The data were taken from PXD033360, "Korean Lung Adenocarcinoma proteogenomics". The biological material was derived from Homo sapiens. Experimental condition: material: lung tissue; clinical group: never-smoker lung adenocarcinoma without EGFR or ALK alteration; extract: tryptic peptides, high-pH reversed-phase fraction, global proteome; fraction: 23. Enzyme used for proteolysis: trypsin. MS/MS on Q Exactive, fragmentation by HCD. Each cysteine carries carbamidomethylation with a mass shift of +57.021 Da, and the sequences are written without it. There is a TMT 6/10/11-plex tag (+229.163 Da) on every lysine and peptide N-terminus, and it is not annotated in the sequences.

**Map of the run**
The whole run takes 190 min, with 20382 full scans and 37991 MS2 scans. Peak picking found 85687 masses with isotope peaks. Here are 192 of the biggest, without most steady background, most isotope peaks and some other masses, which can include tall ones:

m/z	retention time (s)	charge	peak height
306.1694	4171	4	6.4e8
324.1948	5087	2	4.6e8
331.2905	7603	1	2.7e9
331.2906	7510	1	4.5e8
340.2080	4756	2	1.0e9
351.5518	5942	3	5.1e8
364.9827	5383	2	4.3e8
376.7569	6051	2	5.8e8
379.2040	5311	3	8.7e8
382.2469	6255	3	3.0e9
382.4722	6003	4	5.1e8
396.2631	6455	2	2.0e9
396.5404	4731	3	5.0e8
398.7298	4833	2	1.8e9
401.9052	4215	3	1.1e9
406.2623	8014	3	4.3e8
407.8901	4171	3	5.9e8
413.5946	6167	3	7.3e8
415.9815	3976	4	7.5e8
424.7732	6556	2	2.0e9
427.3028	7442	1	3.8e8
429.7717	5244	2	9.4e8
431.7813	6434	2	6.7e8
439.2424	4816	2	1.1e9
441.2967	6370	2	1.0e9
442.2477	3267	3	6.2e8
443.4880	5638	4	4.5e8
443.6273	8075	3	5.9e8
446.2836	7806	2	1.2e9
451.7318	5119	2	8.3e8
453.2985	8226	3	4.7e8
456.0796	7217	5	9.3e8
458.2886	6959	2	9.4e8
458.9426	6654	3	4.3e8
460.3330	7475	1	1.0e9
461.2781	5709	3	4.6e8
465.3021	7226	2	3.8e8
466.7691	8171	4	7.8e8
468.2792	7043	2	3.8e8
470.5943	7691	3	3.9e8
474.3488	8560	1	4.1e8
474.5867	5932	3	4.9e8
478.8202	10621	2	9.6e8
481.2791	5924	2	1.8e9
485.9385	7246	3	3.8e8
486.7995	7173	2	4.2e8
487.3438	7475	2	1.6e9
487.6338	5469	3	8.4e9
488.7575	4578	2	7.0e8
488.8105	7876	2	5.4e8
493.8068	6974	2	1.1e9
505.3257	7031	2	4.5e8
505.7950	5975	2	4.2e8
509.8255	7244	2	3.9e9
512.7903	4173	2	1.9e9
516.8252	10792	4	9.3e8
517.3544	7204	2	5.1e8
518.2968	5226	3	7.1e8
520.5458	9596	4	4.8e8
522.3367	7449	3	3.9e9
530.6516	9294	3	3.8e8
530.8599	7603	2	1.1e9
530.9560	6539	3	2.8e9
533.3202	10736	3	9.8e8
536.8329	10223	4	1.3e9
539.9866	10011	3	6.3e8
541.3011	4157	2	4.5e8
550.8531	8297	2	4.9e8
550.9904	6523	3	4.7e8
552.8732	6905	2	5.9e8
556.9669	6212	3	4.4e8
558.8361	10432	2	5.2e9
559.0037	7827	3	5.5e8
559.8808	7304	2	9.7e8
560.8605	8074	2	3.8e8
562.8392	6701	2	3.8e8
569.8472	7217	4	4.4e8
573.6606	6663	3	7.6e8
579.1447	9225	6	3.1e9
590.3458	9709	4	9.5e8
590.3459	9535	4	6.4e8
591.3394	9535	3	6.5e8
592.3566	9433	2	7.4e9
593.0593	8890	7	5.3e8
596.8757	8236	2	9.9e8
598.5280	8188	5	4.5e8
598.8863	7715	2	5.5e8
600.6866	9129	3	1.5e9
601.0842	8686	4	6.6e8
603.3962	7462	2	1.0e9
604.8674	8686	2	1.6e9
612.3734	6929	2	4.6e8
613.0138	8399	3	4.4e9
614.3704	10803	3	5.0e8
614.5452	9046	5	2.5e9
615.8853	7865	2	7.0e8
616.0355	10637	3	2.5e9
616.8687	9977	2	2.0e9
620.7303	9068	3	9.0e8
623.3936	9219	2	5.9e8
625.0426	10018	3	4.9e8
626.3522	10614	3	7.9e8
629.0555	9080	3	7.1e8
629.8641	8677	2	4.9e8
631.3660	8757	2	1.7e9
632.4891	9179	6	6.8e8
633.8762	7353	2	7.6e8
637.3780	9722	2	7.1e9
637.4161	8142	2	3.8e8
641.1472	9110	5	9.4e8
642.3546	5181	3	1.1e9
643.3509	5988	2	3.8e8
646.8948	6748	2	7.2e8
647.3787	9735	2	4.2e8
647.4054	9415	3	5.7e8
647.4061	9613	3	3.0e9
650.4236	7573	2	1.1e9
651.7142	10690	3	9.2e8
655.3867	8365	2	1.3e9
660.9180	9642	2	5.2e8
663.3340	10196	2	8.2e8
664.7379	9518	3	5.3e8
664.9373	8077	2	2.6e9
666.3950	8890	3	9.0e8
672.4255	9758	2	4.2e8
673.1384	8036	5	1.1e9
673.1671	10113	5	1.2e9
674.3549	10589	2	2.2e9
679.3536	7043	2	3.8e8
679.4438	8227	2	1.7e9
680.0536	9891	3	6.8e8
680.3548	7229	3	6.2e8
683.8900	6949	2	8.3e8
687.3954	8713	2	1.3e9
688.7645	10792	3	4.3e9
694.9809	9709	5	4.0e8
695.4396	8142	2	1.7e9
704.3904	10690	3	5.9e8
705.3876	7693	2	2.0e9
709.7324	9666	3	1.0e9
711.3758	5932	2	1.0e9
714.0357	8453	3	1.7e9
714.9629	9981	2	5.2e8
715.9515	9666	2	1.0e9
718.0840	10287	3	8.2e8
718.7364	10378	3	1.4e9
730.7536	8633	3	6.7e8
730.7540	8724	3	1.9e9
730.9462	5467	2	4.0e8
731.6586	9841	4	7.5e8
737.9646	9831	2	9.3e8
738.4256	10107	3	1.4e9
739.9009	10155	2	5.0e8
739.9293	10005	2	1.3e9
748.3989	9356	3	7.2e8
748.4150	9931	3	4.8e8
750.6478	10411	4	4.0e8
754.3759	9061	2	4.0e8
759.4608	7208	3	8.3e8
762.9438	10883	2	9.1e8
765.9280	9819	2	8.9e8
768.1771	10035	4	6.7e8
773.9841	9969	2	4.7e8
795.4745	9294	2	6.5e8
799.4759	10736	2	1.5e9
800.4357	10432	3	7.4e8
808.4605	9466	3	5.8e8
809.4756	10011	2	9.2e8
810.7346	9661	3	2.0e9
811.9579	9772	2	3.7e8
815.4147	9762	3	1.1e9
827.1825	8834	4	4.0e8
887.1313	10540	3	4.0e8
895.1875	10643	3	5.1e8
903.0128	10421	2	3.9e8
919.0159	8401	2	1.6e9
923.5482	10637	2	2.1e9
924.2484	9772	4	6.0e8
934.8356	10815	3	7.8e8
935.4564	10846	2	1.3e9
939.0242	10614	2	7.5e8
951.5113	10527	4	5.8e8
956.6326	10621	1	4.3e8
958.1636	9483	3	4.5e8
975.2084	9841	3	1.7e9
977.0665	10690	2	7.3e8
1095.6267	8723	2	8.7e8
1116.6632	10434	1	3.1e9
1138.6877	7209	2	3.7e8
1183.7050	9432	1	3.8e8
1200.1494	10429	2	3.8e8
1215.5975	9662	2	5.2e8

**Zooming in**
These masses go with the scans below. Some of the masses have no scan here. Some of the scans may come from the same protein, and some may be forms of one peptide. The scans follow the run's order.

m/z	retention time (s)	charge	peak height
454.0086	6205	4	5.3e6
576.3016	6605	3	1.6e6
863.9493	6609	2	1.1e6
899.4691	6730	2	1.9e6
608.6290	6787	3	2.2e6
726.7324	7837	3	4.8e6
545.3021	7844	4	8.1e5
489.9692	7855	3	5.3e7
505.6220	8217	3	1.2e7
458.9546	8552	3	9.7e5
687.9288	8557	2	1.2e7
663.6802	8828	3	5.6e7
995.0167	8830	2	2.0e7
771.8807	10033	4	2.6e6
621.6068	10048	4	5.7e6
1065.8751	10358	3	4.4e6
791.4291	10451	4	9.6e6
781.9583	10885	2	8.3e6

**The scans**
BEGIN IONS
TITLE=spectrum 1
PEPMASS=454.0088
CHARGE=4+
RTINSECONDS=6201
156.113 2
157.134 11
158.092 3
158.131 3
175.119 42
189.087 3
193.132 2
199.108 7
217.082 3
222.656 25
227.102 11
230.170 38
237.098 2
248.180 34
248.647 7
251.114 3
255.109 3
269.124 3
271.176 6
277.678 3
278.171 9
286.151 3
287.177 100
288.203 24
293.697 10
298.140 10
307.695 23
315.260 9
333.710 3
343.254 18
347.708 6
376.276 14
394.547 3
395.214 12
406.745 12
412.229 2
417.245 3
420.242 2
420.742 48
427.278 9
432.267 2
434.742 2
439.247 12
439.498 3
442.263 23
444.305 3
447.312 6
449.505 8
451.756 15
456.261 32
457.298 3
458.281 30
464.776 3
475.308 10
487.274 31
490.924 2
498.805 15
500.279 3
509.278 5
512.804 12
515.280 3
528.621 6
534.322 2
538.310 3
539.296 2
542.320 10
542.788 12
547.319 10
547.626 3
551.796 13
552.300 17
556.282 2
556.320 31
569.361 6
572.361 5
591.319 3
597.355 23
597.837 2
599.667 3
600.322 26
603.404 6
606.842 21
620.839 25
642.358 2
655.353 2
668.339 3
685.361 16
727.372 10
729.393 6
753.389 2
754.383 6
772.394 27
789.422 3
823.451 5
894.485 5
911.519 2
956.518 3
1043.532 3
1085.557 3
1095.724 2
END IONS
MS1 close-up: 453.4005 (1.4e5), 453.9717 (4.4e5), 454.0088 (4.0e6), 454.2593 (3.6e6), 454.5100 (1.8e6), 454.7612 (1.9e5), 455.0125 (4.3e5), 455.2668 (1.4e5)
Putative IDs:
#1 IDRPEAISEERLR 99%
Peak labels: y1 at 175.119, y2 at 288.203, y3 at 444.305, y3(2+) at 222.656, y4(2+) at 287.177, y6 at 789.422, y6(2+) at 395.214, y7(2+) at 451.756, y8(2+) at 487.274, y9(2+) at 551.796, y10(2+) at 600.322, y12(3+) at 490.924, b1 at 343.254, b2 at 458.281, b3(2+) at 307.695, b5(2+) at 420.742, b6 at 911.519, b6(2+) at 456.261, b7(2+) at 512.804, b8(2+) at 556.320, b9(2+) at 620.839, b10(2+) at 685.361, b11(3+) at 509.278, y1-NH3 at 158.092, y2-NH3 at 271.176, y3-NH3 at 427.278, y4-H2O(2+) at 278.171, y6-NH3 at 772.394, y8-NH3 at 956.518, y9-NH3 at 1085.557, y9-H2O(2+) at 542.788, y10-H2O(2+) at 591.319, y12-NH3(2+) at 727.372, b3-NH3 at 597.355, b4-NH3(2+) at 347.708, b5-NH3 at 823.451, b5-NH3(2+) at 412.229, b6-NH3 at 894.485, b8-H2O(2+) at 547.319, a1 at 315.260, precursor-H2O(4+) at 449.505, int. SE-CO at 189.087, int. PE-CO at 199.108, int. SE at 217.082, int. PE at 227.102, int. ER at 286.151, int. PEA at 298.140, tag ion at 230.170, y9(2+) iso1 at 552.300

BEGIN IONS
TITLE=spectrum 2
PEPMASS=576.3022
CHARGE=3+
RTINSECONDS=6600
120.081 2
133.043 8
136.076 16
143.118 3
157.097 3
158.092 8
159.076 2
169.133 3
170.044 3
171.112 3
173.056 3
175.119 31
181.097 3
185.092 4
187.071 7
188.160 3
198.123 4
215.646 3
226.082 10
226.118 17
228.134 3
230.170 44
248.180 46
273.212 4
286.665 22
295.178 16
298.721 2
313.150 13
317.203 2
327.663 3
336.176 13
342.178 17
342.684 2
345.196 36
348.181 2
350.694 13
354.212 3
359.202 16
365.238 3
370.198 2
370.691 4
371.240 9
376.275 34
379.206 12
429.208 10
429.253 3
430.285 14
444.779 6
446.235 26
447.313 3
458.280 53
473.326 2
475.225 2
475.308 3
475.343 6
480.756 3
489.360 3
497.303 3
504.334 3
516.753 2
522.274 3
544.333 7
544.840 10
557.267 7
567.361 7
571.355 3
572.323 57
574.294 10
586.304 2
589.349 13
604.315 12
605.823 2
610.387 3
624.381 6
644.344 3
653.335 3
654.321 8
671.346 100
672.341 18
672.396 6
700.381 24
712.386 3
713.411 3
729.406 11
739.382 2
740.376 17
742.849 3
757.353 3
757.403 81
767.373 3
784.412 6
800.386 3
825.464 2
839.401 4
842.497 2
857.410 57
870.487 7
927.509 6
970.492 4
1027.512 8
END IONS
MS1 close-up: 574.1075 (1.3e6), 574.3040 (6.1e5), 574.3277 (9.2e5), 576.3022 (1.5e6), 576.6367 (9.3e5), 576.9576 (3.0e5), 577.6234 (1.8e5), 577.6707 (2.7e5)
Putative IDs:
#1 DLNQGIGEPQSPSR 99%
Peak labels: y1 at 175.119, y3 at 359.202, y4 at 446.235, y5 at 574.294, y6 at 671.346, y6(2+) at 336.176, y7 at 800.386, y8 at 857.410, y8(2+) at 429.208, y9 at 970.492, y10 at 1027.512, b1 at 345.196, b2 at 458.280, b3 at 572.323, b4 at 700.381, b5 at 757.403, b6 at 870.487, b7 at 927.509, y1-NH3 at 158.092, y3-NH3 at 342.178, y5-NH3 at 557.267, y6-H2O at 653.335, y6-NH3 at 654.321, y6-NH3(2+) at 327.663, y8-H2O at 839.401, b5-NH3 at 740.376, a1 at 317.203, a2 at 430.285, a3 at 544.333, a5 at 729.406, a6 at 842.497, int. GI-CO at 143.118, int. SP-CO at 157.097, int. GE-CO at 159.076, int. GI at 171.112, int. SP at 185.092, int. GE at 187.071, int. PQ-CO at 198.123, int. PQ at 226.118, int. LN at 228.134, int. PQS at 313.150, tag ion at 230.170

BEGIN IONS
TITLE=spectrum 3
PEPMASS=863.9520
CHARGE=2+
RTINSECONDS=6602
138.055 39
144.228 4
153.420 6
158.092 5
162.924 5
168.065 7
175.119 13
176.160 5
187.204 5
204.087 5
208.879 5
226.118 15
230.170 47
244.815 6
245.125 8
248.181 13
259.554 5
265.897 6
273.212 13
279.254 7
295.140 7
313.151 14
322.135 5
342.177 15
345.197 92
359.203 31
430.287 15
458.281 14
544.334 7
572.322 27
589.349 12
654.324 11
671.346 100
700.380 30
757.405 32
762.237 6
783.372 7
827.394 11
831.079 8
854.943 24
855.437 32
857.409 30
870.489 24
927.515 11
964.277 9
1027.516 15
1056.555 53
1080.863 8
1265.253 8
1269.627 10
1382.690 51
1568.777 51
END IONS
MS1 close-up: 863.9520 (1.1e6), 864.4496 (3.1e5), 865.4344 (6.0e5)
Same neutral mass as scan 2, in a different charge state and at about the same time. Shared peaks include scan 2's b5, b6, b7, y1, y3, y6, y8 and y10.
Putative IDs:
#1 DLNQGIGEPQSPSR 99%
Peak labels: y1 at 175.119, y3 at 359.203, y6 at 671.346, y8 at 857.409, y10 at 1027.516, y12 at 1269.627, y13 at 1382.690, b1 at 345.197, b2 at 458.281, b3 at 572.322, b4 at 700.380, b5 at 757.405, b6 at 870.489, b7 at 927.515, b8 at 1056.555, y1-NH3 at 158.092, y2-NH3 at 245.125, y3-NH3 at 342.177, y6-NH3 at 654.324, y7-NH3 at 783.372, a2 at 430.287, a3 at 544.334, precursor-H2O(2+) at 854.943, precursor-NH3(2+) at 855.437, int. PQ at 226.118, int. PQS-H2O at 295.140, int. PQS at 313.151, tag ion at 230.170

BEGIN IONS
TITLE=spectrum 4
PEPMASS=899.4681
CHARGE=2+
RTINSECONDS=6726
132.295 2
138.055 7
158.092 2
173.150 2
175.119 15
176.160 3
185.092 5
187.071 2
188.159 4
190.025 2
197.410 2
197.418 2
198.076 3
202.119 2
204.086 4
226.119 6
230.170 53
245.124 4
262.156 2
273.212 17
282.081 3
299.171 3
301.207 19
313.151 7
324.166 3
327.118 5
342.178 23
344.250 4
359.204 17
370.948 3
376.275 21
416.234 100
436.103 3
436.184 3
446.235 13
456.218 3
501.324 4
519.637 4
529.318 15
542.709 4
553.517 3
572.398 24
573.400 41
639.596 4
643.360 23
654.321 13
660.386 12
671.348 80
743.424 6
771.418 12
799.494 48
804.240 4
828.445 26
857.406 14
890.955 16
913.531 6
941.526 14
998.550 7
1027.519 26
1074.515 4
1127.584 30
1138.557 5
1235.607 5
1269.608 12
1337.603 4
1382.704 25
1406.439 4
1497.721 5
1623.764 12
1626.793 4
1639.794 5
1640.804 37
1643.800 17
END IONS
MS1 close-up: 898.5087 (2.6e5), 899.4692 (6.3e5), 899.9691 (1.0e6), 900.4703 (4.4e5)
Relative to scan 3, the neutral mass is about 71.03 Da heavier. The peaks in common include scan 3's y1, y3, y6, y8, y10, y12 and y13. Shifted by that mass: that scan's b1 to 416.234 (b2 here), b2 to 529.318 (b3 here), b3 to 643.360 (b4 here), b4 to 771.418 (b5 here), b5 to 828.445 (b6 here).
Putative IDs:
#1 ADLNQGIGEPQSPSR 99%
Peak labels: y1 at 175.119, y3 at 359.204, y4 at 446.235, y6 at 671.348, y8 at 857.406, y10 at 1027.519, y12 at 1269.608, y13 at 1382.704, y14 at 1497.721, b1 at 301.207, b2 at 416.234, b3 at 529.318, b4 at 643.360, b5 at 771.418, b6 at 828.445, b7 at 941.526, b8 at 998.550, b9 at 1127.584, y1-NH3 at 158.092, y2-NH3 at 245.124, y3-NH3 at 342.178, y6-NH3 at 654.321, y11-NH3 at 1138.557, a1 at 273.212, a3 at 501.324, a5 at 743.424, a7 at 913.531, precursor-NH3(2+) at 890.955, int. SP at 185.092, int. GE at 187.071, int. PQ at 226.119, int. QGI at 299.171, int. PQS at 313.151, tag ion at 230.170

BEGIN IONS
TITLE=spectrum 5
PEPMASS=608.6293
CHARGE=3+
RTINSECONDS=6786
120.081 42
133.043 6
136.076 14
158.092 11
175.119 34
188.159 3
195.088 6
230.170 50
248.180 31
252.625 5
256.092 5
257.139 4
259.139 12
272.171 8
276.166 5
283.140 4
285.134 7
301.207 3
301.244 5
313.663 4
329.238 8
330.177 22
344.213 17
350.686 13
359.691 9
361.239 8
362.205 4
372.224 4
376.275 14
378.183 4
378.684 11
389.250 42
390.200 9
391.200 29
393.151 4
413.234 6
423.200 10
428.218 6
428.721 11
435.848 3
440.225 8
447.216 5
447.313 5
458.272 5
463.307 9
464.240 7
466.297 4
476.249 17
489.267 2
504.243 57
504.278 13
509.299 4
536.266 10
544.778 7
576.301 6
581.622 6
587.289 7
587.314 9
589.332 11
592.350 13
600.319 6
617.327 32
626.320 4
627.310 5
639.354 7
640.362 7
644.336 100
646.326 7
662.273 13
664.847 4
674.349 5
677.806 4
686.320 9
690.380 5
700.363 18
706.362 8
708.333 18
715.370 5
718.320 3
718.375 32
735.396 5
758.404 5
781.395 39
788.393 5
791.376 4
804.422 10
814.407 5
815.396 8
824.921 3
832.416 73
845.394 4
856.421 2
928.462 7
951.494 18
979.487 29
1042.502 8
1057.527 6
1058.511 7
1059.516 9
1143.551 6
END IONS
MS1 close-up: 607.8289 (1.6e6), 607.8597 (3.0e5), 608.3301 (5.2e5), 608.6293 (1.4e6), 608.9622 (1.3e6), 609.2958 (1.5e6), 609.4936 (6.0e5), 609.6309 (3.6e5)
Putative IDs:
#1 NCLTNFHGM[+15.9949]DLTR 99%
Peak labels: y1 at 175.119, y2 at 276.166, y3 at 389.250, y4 at 504.278, y6 at 708.333, y7 at 845.394, y7(2+) at 423.200, b1 at 344.213, b2 at 504.243, b3 at 617.327, b4 at 718.375, b5 at 832.416, b6 at 979.487, b8(2+) at 587.289, b10(2+) at 718.320, y1-NH3 at 158.092, y2-NH3 at 259.139, y3-NH3 at 372.224, y5-CH4SO at 587.314, y6-CH4SO at 644.336, y7-CH4SO at 781.395, y7-CH4SO(2+) at 391.200, y8-CH4SO at 928.462, y9-CH4SO at 1042.502, y10-CH4SO at 1143.551, b4-H2O at 700.363, b5-H2O at 814.407, b5-NH3 at 815.396, a2 at 476.249, a3 at 589.332, a4 at 690.380, a5 at 804.422, a6 at 951.494, int. HG at 195.088, int. FH-CO at 257.139, int. FH at 285.134, immonium F at 120.081, immonium C(cam) at 133.043, tag ion at 230.170

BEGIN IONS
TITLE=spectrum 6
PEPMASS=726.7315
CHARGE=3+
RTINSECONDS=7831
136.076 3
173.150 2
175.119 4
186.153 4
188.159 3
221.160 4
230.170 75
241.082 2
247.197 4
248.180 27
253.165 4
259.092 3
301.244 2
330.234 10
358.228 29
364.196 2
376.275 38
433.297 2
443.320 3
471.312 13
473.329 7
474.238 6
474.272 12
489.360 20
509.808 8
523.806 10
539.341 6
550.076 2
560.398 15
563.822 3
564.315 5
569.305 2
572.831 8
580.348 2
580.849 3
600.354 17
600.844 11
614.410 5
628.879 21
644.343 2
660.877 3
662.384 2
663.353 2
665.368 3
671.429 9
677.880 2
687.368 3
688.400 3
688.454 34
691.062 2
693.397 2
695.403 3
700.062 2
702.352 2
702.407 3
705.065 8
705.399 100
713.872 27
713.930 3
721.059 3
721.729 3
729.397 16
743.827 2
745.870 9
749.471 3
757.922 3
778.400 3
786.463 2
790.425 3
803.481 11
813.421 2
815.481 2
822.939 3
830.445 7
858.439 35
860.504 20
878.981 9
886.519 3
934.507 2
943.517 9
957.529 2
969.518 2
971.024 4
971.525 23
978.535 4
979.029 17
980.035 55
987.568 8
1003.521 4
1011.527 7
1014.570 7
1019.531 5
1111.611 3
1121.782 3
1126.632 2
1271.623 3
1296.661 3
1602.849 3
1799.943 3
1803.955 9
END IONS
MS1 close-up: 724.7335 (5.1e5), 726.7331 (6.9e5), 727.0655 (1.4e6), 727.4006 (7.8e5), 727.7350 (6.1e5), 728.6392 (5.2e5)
Putative IDs:
#1 QLEEELRTM[+15.9949]DQALK 99%
Peak labels: y1 at 376.275, y2 at 489.360, y3 at 560.398, y4 at 688.454, y5 at 803.481, y9(2+) at 660.877, b1 at 358.228, b2 at 471.312, b3 at 600.354, b4 at 729.397, b5 at 858.439, b6 at 971.525, b7(2+) at 564.315, b10(2+) at 745.870, y4-NH3 at 671.429, y6-CH4SO at 886.519, y7-CH4SO at 987.568, y9-CH4SO(2+) at 628.879, a1 at 330.234, a2 at 443.320, a5 at 830.445, precursor-CH4SO(3+) at 705.399, precursor-NH3(3+) at 721.059, tag ion at 230.170

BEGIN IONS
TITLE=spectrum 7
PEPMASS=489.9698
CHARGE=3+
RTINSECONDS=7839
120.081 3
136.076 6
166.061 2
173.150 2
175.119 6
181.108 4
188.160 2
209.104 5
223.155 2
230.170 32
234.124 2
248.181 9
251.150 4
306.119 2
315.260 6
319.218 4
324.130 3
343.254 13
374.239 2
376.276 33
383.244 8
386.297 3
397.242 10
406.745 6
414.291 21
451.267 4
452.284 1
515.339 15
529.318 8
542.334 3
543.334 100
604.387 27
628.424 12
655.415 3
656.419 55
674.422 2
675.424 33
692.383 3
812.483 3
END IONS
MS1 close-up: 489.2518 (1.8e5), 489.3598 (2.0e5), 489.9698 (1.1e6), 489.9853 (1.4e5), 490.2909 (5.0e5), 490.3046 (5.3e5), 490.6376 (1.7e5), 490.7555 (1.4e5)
Putative IDs:
#1 LAELHADLK 99%
Peak labels: y1 at 376.276, y3 at 604.387, y4 at 675.424, y5 at 812.483, y5(2+) at 406.745, b1 at 343.254, b2 at 414.291, b3 at 543.334, b4 at 656.419, b5(2+) at 397.242, a1 at 315.260, a2 at 386.297, a3 at 515.339, a4 at 628.424, int. HA-CO at 181.108, int. HA at 209.104, int. LH-CO at 223.155, int. LH at 251.150, int. HAD at 324.130, tag ion at 230.170

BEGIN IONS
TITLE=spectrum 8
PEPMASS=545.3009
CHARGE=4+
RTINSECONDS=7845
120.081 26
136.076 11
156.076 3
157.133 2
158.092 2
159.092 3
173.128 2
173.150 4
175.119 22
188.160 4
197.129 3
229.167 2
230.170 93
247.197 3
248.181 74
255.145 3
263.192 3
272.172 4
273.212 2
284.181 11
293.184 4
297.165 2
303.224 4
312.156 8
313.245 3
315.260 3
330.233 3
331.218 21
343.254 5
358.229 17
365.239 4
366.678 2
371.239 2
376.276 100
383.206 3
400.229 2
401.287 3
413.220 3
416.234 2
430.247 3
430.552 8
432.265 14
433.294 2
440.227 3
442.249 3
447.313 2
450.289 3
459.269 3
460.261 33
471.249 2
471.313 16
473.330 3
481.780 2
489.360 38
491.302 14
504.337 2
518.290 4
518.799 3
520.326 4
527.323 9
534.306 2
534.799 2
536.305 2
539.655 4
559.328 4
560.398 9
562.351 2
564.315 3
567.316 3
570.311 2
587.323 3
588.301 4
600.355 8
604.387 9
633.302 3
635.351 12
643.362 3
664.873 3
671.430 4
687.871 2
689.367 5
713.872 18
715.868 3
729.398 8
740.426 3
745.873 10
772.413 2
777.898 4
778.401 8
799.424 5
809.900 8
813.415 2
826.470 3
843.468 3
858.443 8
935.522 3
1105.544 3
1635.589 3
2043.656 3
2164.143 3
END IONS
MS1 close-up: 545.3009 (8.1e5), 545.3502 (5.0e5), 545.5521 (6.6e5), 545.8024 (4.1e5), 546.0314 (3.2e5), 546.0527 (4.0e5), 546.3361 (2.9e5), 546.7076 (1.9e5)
The same neutral mass as scan 6, at another charge and at about the same time. Recurring here: scan 6's b3, b4, b5, b7(2+), b10(2+), y1, y2 and y3.
Putative IDs:
#1 QLEEELRTM[+15.9949]DQALK 99%
Peak labels: y1 at 376.276, y2 at 489.360, y3 at 560.398, b1 at 358.229, b2 at 471.313, b3 at 600.355, b4 at 729.398, b5 at 858.443, b7(2+) at 564.315, b10(2+) at 745.873, b11(2+) at 809.900, y4-NH3 at 671.430, a1 at 330.233, int. LRT at 371.239, tag ion at 230.170

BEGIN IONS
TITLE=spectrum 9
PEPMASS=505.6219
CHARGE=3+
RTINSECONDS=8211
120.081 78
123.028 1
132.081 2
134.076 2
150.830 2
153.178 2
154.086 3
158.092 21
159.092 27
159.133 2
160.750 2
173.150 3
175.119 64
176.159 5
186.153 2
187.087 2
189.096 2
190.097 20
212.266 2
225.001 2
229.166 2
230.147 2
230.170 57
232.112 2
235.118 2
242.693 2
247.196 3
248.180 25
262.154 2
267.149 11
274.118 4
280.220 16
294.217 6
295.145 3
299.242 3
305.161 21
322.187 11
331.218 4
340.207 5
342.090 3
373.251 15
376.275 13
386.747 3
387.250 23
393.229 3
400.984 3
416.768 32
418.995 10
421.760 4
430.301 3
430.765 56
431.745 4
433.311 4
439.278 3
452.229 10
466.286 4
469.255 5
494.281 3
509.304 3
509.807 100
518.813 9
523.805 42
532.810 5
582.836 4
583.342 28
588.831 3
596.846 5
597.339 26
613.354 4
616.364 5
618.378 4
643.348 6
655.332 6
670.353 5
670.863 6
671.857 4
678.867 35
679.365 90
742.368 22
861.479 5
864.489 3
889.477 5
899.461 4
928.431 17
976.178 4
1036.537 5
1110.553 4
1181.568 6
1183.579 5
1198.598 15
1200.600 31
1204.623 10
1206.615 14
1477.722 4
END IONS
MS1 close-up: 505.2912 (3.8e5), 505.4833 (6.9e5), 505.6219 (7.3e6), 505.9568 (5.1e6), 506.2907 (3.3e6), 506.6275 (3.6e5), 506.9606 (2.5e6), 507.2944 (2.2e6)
Putative IDs:
#1 KGESWFFR 99%
Peak labels: y1 at 175.119, y2 at 322.187, y3 at 469.255, y4 at 655.332, y5 at 742.368, y7 at 928.431, b1(2+) at 294.217, b3(2+) at 387.250, b4(2+) at 430.765, b5(2+) at 523.805, b6(2+) at 597.339, y1-NH3 at 158.092, y2-NH3 at 305.161, y3-NH3 at 452.229, b4-H2O(2+) at 421.760, b6-NH3(2+) at 588.831, immonium F at 120.081, immonium W at 159.092, tag ion at 230.170

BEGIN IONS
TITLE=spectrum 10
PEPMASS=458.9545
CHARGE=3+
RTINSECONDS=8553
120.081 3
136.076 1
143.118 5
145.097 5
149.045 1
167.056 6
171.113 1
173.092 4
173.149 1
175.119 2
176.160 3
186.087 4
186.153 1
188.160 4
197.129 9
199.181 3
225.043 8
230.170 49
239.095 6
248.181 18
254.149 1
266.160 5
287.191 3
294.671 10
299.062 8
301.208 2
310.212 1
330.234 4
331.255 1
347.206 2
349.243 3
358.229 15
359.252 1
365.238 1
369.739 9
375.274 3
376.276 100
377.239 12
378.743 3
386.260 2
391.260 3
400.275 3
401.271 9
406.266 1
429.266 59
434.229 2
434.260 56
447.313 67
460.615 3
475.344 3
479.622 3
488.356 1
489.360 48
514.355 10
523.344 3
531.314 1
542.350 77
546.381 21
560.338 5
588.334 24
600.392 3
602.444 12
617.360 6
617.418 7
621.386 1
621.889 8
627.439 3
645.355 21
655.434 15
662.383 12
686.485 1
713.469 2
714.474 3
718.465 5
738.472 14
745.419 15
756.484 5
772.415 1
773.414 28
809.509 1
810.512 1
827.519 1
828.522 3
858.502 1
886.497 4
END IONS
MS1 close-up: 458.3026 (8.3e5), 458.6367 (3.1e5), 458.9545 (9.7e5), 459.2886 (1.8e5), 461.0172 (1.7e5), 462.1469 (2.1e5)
Putative IDs:
#1 FGPGGQLIK 99%
Peak labels: y1 at 376.276, y2 at 489.360, y3 at 602.444, b1 at 377.239, b2 at 434.260, b3 at 531.314, b4 at 588.334, b5 at 645.355, b6 at 773.414, b7 at 886.497, y1-NH3 at 359.252, y4-NH3 at 713.469, y6-NH3 at 827.519, a1 at 349.243, a2 at 406.266, a4 at 560.338, a5 at 617.360, a6 at 745.419, a7 at 858.502, immonium F at 120.081, tag ion at 230.170
Looks chimeric with: GAALITAVAK/3 at m/z 458.30, with b2 at 358.229, b3 at 429.266, y2 at 447.313, b4 at 542.350, y3 at 546.381, y4 at 617.418, b5 at 655.434, y5 at 718.465, b6 at 756.484

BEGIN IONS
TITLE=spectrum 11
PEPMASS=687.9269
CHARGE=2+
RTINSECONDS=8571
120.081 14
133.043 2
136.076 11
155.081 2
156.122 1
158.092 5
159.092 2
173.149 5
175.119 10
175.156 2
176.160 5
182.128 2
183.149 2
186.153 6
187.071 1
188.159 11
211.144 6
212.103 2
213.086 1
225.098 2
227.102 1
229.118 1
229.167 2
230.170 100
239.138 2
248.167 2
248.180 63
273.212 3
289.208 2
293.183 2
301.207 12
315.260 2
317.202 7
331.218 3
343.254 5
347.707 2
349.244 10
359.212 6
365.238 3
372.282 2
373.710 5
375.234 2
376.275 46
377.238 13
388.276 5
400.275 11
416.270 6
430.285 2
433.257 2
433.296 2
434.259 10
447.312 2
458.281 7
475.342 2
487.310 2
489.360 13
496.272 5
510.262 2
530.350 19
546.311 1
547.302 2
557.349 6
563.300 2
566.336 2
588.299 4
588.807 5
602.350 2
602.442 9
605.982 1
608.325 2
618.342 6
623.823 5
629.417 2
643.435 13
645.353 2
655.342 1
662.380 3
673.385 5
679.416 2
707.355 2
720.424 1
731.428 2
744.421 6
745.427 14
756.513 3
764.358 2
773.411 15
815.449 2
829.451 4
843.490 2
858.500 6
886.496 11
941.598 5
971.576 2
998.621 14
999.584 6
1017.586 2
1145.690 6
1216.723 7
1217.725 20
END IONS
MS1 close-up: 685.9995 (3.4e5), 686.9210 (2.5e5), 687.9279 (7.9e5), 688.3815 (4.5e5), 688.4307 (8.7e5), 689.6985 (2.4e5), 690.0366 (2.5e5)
The same neutral mass as scan 10, in a different charge state and at about the same time. Recurring here: scan 10's b1, b2, b5, b6, b7, y1, y2 and y3.
Putative IDs:
#1 FGPGGQLIK 95%
Peak labels: y1 at 376.275, y2 at 489.360, y3 at 602.442, y7 at 941.598, y8 at 998.621, b1 at 377.238, b2 at 434.259, b5 at 645.353, b6 at 773.411, b7 at 886.496, b8 at 999.584, a1 at 349.244, a7 at 858.500, precursor-NH3(2+) at 679.416, int. GPG at 212.103, immonium F at 120.081, tag ion at 230.170

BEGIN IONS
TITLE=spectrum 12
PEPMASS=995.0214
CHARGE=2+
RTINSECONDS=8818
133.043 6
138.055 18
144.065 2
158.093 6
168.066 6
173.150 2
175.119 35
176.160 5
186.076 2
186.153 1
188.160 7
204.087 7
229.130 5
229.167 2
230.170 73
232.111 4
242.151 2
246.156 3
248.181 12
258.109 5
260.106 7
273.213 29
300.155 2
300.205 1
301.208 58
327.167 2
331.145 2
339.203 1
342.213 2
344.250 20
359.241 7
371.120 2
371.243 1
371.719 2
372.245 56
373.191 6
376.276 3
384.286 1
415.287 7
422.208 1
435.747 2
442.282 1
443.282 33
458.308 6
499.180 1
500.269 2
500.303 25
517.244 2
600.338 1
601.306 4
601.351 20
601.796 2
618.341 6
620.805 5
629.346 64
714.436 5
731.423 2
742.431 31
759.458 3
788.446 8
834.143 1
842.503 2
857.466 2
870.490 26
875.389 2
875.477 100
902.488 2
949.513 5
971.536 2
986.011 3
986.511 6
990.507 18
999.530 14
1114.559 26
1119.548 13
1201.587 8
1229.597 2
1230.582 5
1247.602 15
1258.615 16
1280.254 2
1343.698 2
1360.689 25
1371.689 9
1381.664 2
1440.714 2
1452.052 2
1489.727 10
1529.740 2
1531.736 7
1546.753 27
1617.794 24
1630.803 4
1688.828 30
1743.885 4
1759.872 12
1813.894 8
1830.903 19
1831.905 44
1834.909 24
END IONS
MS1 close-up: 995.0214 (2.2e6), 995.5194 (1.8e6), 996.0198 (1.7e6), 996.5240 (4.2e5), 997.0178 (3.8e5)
Putative IDs:
#1 AAAGELQEDSGLCVLAR 99%
Peak labels: y1 at 175.119, y2 at 246.156, y3 at 359.241, y4 at 458.308, y5 at 618.341, y6 at 731.423, y7 at 788.446, y8 at 875.477, y9 at 990.507, y10 at 1119.548, y11 at 1247.602, y12 at 1360.689, y13 at 1489.727, y14 at 1546.753, y15 at 1617.794, y16 at 1688.828, b1 at 301.208, b2 at 372.245, b3 at 443.282, b4 at 500.303, b5 at 629.346, b6 at 742.431, b7 at 870.490, b8 at 999.530, b9 at 1114.559, b10 at 1201.587, b11 at 1258.615, b12 at 1371.689, b13 at 1531.736, b14 at 1630.803, b15 at 1743.885, y1-NH3 at 158.093, y2-NH3 at 229.130, y3-NH3 at 342.213, y8-H2O at 857.466, y11-H2O at 1229.597, y11-NH3 at 1230.582, y14-NH3 at 1529.740, a1 at 273.213, a2 at 344.250, a3 at 415.287, a5 at 601.351, a6 at 714.436, a8 at 971.536, a12 at 1343.698, precursor-H2O(2+) at 986.011, precursor-NH3(2+) at 986.511, int. CV-CO at 232.111, int. LQ at 242.151, int. QE at 258.109, int. CV at 260.106, int. GEL at 300.155, int. GLC at 331.145, int. LCV at 373.191, immonium C(cam) at 133.043, tag ion at 230.170

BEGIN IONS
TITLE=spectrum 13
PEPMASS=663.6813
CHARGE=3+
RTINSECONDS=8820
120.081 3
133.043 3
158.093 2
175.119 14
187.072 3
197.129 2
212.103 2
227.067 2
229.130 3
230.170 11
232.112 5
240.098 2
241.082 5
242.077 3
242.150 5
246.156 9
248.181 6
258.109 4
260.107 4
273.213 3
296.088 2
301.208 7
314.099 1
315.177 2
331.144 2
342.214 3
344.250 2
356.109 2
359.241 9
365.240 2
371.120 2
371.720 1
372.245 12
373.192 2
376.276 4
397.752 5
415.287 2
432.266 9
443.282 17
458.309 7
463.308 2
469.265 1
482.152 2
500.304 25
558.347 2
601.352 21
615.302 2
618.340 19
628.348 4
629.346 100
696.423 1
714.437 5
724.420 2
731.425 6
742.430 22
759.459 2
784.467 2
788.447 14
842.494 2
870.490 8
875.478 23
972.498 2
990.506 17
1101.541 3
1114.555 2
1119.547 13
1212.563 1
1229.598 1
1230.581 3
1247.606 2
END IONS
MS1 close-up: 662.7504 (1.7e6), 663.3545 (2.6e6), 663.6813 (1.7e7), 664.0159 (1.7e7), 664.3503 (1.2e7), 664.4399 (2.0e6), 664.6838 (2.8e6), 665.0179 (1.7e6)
The same neutral mass as scan 12, in a different charge state and at about the same time. The peaks in common include that scan's y4, y5, y6, y7, y8, y9, y10 and y11.
Putative IDs:
#1 AAAGELQEDSGLCVLAR 99%
Peak labels: y1 at 175.119, y2 at 246.156, y3 at 359.241, y4 at 458.309, y5 at 618.340, y6 at 731.425, y7 at 788.447, y8 at 875.478, y9 at 990.506, y10 at 1119.547, y11 at 1247.606, b1 at 301.208, b2 at 372.245, b3 at 443.282, b4 at 500.304, b5 at 629.346, b6 at 742.430, b7 at 870.490, b9 at 1114.555, y1-NH3 at 158.093, y2-NH3 at 229.130, y3-NH3 at 342.214, y9-H2O at 972.498, y10-H2O at 1101.541, y11-H2O at 1229.598, y11-NH3 at 1230.581, y11-H2O(2+) at 615.302, b6-H2O at 724.420, a1 at 273.213, a2 at 344.250, a3 at 415.287, a5 at 601.352, a6 at 714.437, a7 at 842.494, int. GE at 187.072, int. CV-CO at 232.112, int. QE-H2O at 240.098, int. LQ at 242.150, int. QE at 258.109, int. CV at 260.107, int. GLC at 331.144, int. LCV at 373.192, immonium C(cam) at 133.043, tag ion at 230.170

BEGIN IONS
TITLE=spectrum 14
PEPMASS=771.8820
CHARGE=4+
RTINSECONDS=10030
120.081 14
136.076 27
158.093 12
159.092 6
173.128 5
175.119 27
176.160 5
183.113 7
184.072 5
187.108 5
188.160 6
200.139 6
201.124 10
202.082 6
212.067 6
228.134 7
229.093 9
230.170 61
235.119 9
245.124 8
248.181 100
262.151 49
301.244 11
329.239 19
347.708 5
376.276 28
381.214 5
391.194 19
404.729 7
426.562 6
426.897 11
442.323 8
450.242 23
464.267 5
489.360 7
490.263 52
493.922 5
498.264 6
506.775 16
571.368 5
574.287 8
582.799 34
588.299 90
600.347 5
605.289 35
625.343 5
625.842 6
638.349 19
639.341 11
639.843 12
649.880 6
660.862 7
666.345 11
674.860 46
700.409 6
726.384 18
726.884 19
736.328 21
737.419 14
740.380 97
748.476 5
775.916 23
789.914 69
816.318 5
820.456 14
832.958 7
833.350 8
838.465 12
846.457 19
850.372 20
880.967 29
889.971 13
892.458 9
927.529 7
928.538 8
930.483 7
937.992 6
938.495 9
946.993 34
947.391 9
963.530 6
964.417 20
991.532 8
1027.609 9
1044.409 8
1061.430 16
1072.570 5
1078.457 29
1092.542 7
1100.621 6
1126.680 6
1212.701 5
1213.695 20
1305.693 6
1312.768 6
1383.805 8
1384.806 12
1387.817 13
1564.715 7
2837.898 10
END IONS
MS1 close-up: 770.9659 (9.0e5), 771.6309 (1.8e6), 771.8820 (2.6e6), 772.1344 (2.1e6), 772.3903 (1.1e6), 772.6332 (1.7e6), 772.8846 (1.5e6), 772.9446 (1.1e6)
Putative IDs:
#1 WGDWRPHLAMVLSNLNNNMDVESR isolated at M+1 98%
Peak labels: y1 at 175.119, y2 at 262.151, y3 at 391.194, y4 at 490.263, y5 at 605.289, y6 at 736.328, y7 at 850.372, y8 at 964.417, y9 at 1078.457, b3 at 588.299, b5 at 930.483, b7(2+) at 582.799, b8(2+) at 639.341, b8(3+) at 426.562, b9(2+) at 674.860, b9(3+) at 450.242, b10(2+) at 740.380, b10(3+) at 493.922, b11(2+) at 789.914, b12(2+) at 846.457, b13(2+) at 889.971, b14(2+) at 946.993, y1-NH3 at 158.093, y2-NH3 at 245.124, y7-NH3 at 833.350, y8-NH3 at 947.391, y9-NH3 at 1061.430, b7-NH3(2+) at 574.287, b9-NH3(2+) at 666.345, b13-H2O(2+) at 880.967, b14-H2O(2+) at 937.992, int. LS-CO at 173.128, int. LS-H2O at 183.113, int. SN-H2O at 184.072, int. NL-CO at 200.139, int. LS at 201.124, int. SN at 202.082, int. NL at 228.134, int. NN at 229.093, int. PH at 235.119, immonium W at 159.092, tag ion at 230.170, b8(3+) iso1 at 426.897, b8(2+) iso1 at 639.843, b14-H2O(2+) iso1 at 938.495

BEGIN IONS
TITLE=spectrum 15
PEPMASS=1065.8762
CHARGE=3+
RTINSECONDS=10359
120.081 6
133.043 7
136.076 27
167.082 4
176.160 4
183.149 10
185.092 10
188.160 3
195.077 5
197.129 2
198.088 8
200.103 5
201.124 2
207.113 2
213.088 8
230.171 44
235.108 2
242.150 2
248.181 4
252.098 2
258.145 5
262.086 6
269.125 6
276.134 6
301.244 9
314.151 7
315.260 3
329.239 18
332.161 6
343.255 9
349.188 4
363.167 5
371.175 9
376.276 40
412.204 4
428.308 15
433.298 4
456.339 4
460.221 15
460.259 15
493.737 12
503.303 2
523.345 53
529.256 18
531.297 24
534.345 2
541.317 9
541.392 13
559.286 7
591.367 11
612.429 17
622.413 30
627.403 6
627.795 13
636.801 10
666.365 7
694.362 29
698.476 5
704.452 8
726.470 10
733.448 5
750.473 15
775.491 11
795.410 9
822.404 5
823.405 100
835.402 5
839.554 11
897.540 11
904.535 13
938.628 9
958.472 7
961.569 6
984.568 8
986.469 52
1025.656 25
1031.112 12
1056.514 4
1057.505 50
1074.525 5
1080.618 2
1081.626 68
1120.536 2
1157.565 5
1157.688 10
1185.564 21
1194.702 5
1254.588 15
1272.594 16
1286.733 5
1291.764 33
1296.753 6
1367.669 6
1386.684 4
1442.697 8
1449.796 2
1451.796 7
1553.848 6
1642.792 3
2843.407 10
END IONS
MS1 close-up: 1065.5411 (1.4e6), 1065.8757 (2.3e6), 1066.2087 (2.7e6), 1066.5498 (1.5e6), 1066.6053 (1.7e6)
Putative IDs:
#1 TEAYEYAQSLGAETCPLPSFQVFK isolated at M+1 99%
Peak labels: y1 at 376.276, y2 at 523.345, y3 at 622.413, y4 at 750.473, y5 at 897.540, y6 at 984.568, y7 at 1081.626, y7(2+) at 541.317, y8 at 1194.702, y9 at 1291.764, y10 at 1451.796, b2 at 460.259, b3 at 531.297, b4 at 694.362, b5 at 823.405, b6 at 986.469, b7 at 1057.505, b8 at 1185.564, b9 at 1272.594, b11 at 1442.697, b13 at 1642.792, y4-NH3 at 733.448, b9-H2O at 1254.588, b10-H2O at 1367.669, a3 at 503.303, a4 at 666.365, a5 at 795.410, a6 at 958.472, a8 at 1157.565, int. PS-H2O at 167.082, int. PS at 185.092, int. AQ at 200.103, int. SL at 201.124, int. AY-CO at 207.113, int. AY at 235.108, int. LGA at 242.150, int. SLG at 258.145, int. TC at 262.086, int. FQ at 276.134, int. PSF-H2O at 314.151, int. PSF at 332.161, int. YAQ at 363.167, int. CPL at 371.175, int. PSFQ at 460.221, int. PSFQV at 559.286, immonium F at 120.081, immonium C(cam) at 133.043, immonium Y at 136.076, tag ion at 230.171

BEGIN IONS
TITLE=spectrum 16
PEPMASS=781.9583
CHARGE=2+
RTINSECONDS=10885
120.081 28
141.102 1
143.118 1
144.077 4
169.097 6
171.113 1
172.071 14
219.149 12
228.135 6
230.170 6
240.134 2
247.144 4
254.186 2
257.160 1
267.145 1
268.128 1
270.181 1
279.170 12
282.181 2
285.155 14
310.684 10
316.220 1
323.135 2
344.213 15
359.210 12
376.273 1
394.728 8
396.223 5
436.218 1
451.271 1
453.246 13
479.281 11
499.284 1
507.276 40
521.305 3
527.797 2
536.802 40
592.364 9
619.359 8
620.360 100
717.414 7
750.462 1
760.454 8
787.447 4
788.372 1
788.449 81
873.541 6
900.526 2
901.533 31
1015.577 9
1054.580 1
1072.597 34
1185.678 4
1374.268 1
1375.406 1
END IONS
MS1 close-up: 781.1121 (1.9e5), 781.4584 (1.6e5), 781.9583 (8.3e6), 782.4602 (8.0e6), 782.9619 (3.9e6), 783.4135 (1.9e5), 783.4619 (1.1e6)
Putative IDs:
#1 NYLPAINGIVFL 99%
Peak labels: y2 at 279.170, b1 at 344.213, b2 at 507.276, b3 at 620.360, b4 at 717.414, b5 at 788.449, b6 at 901.533, b7 at 1015.577, b8 at 1072.597, b9 at 1185.678, b8-H2O at 1054.580, a1 at 316.220, a2 at 479.281, a3 at 592.364, a5 at 760.454, a6 at 873.541, int. PA-CO at 141.102, int. GI-CO at 143.118, int. NG-CO at 144.077, int. PA at 169.097, int. GI at 171.113, int. NG at 172.071, int. VF-CO at 219.149, int. IN at 228.135, int. VF at 247.144, int. GIV at 270.181, int. LPA at 282.181, int. ING at 285.155, int. PAIN at 396.223, int. PAING at 453.246, immonium F at 120.081, tag ion at 230.170

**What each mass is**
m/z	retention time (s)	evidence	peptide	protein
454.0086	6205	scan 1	IDRPEAISEERLR	SAR1B
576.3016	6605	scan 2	DLNQGIGEPQSPSR	EFHD2
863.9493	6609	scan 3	DLNQGIGEPQSPSR	EFHD2
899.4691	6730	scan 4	ADLNQGIGEPQSPSR	EFHD2
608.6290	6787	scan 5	NCLTNFHGM[+15.9949]DLTR	RPS3A
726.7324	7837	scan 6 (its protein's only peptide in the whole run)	QLEEELRTM[+15.9949]DQALK	TPM2 (or a close relative) (rests on one peptide)
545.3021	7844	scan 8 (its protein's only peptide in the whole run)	QLEEELRTM[+15.9949]DQALK	TPM2 (or a close relative) (rests on one peptide)
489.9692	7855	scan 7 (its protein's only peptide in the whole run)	LAELHADLK	LRPAP1 (rests on one peptide)
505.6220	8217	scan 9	KGESWFFR	SEC16A
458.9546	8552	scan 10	FGPGGQLIK	SEC16A
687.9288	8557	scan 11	FGPGGQLIK	SEC16A
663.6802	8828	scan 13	AAAGELQEDSGLCVLAR	EFHD2
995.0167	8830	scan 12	AAAGELQEDSGLCVLAR	EFHD2
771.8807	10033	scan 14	WGDWRPHLAMVLSNLNNNMDVESR isolated at M+1	SEC16A
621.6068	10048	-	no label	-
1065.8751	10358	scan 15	TEAYEYAQSLGAETCPLPSFQVFK isolated at M+1	SEC16A
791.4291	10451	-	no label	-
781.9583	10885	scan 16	NYLPAINGIVFL	SAR1B (or a close relative)

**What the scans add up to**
- Scans 1 and 16: 2 peptides of Small COPII coat GTPase SAR1B (SAR1B, Q9Y6B6). These scans cover residues 88-99 and 136-148 of its 198 residues. 1 of the peptides could also come from a close relative.
- Scans 2, 3, 4, 12 and 13: 3 peptides of EF-hand domain-containing protein D2 (EFHD2, Q96C19). These scans cover residues 63-77 and 160-176 of its 240 residues.
- Scans 9, 10, 11, 14 and 15: 4 peptides of Protein transport protein Sec16A (SEC16A, O15027). These scans cover residues 1454-1462, 1698-1721, 1783-1806 and 2104-2111 of its 2357 residues.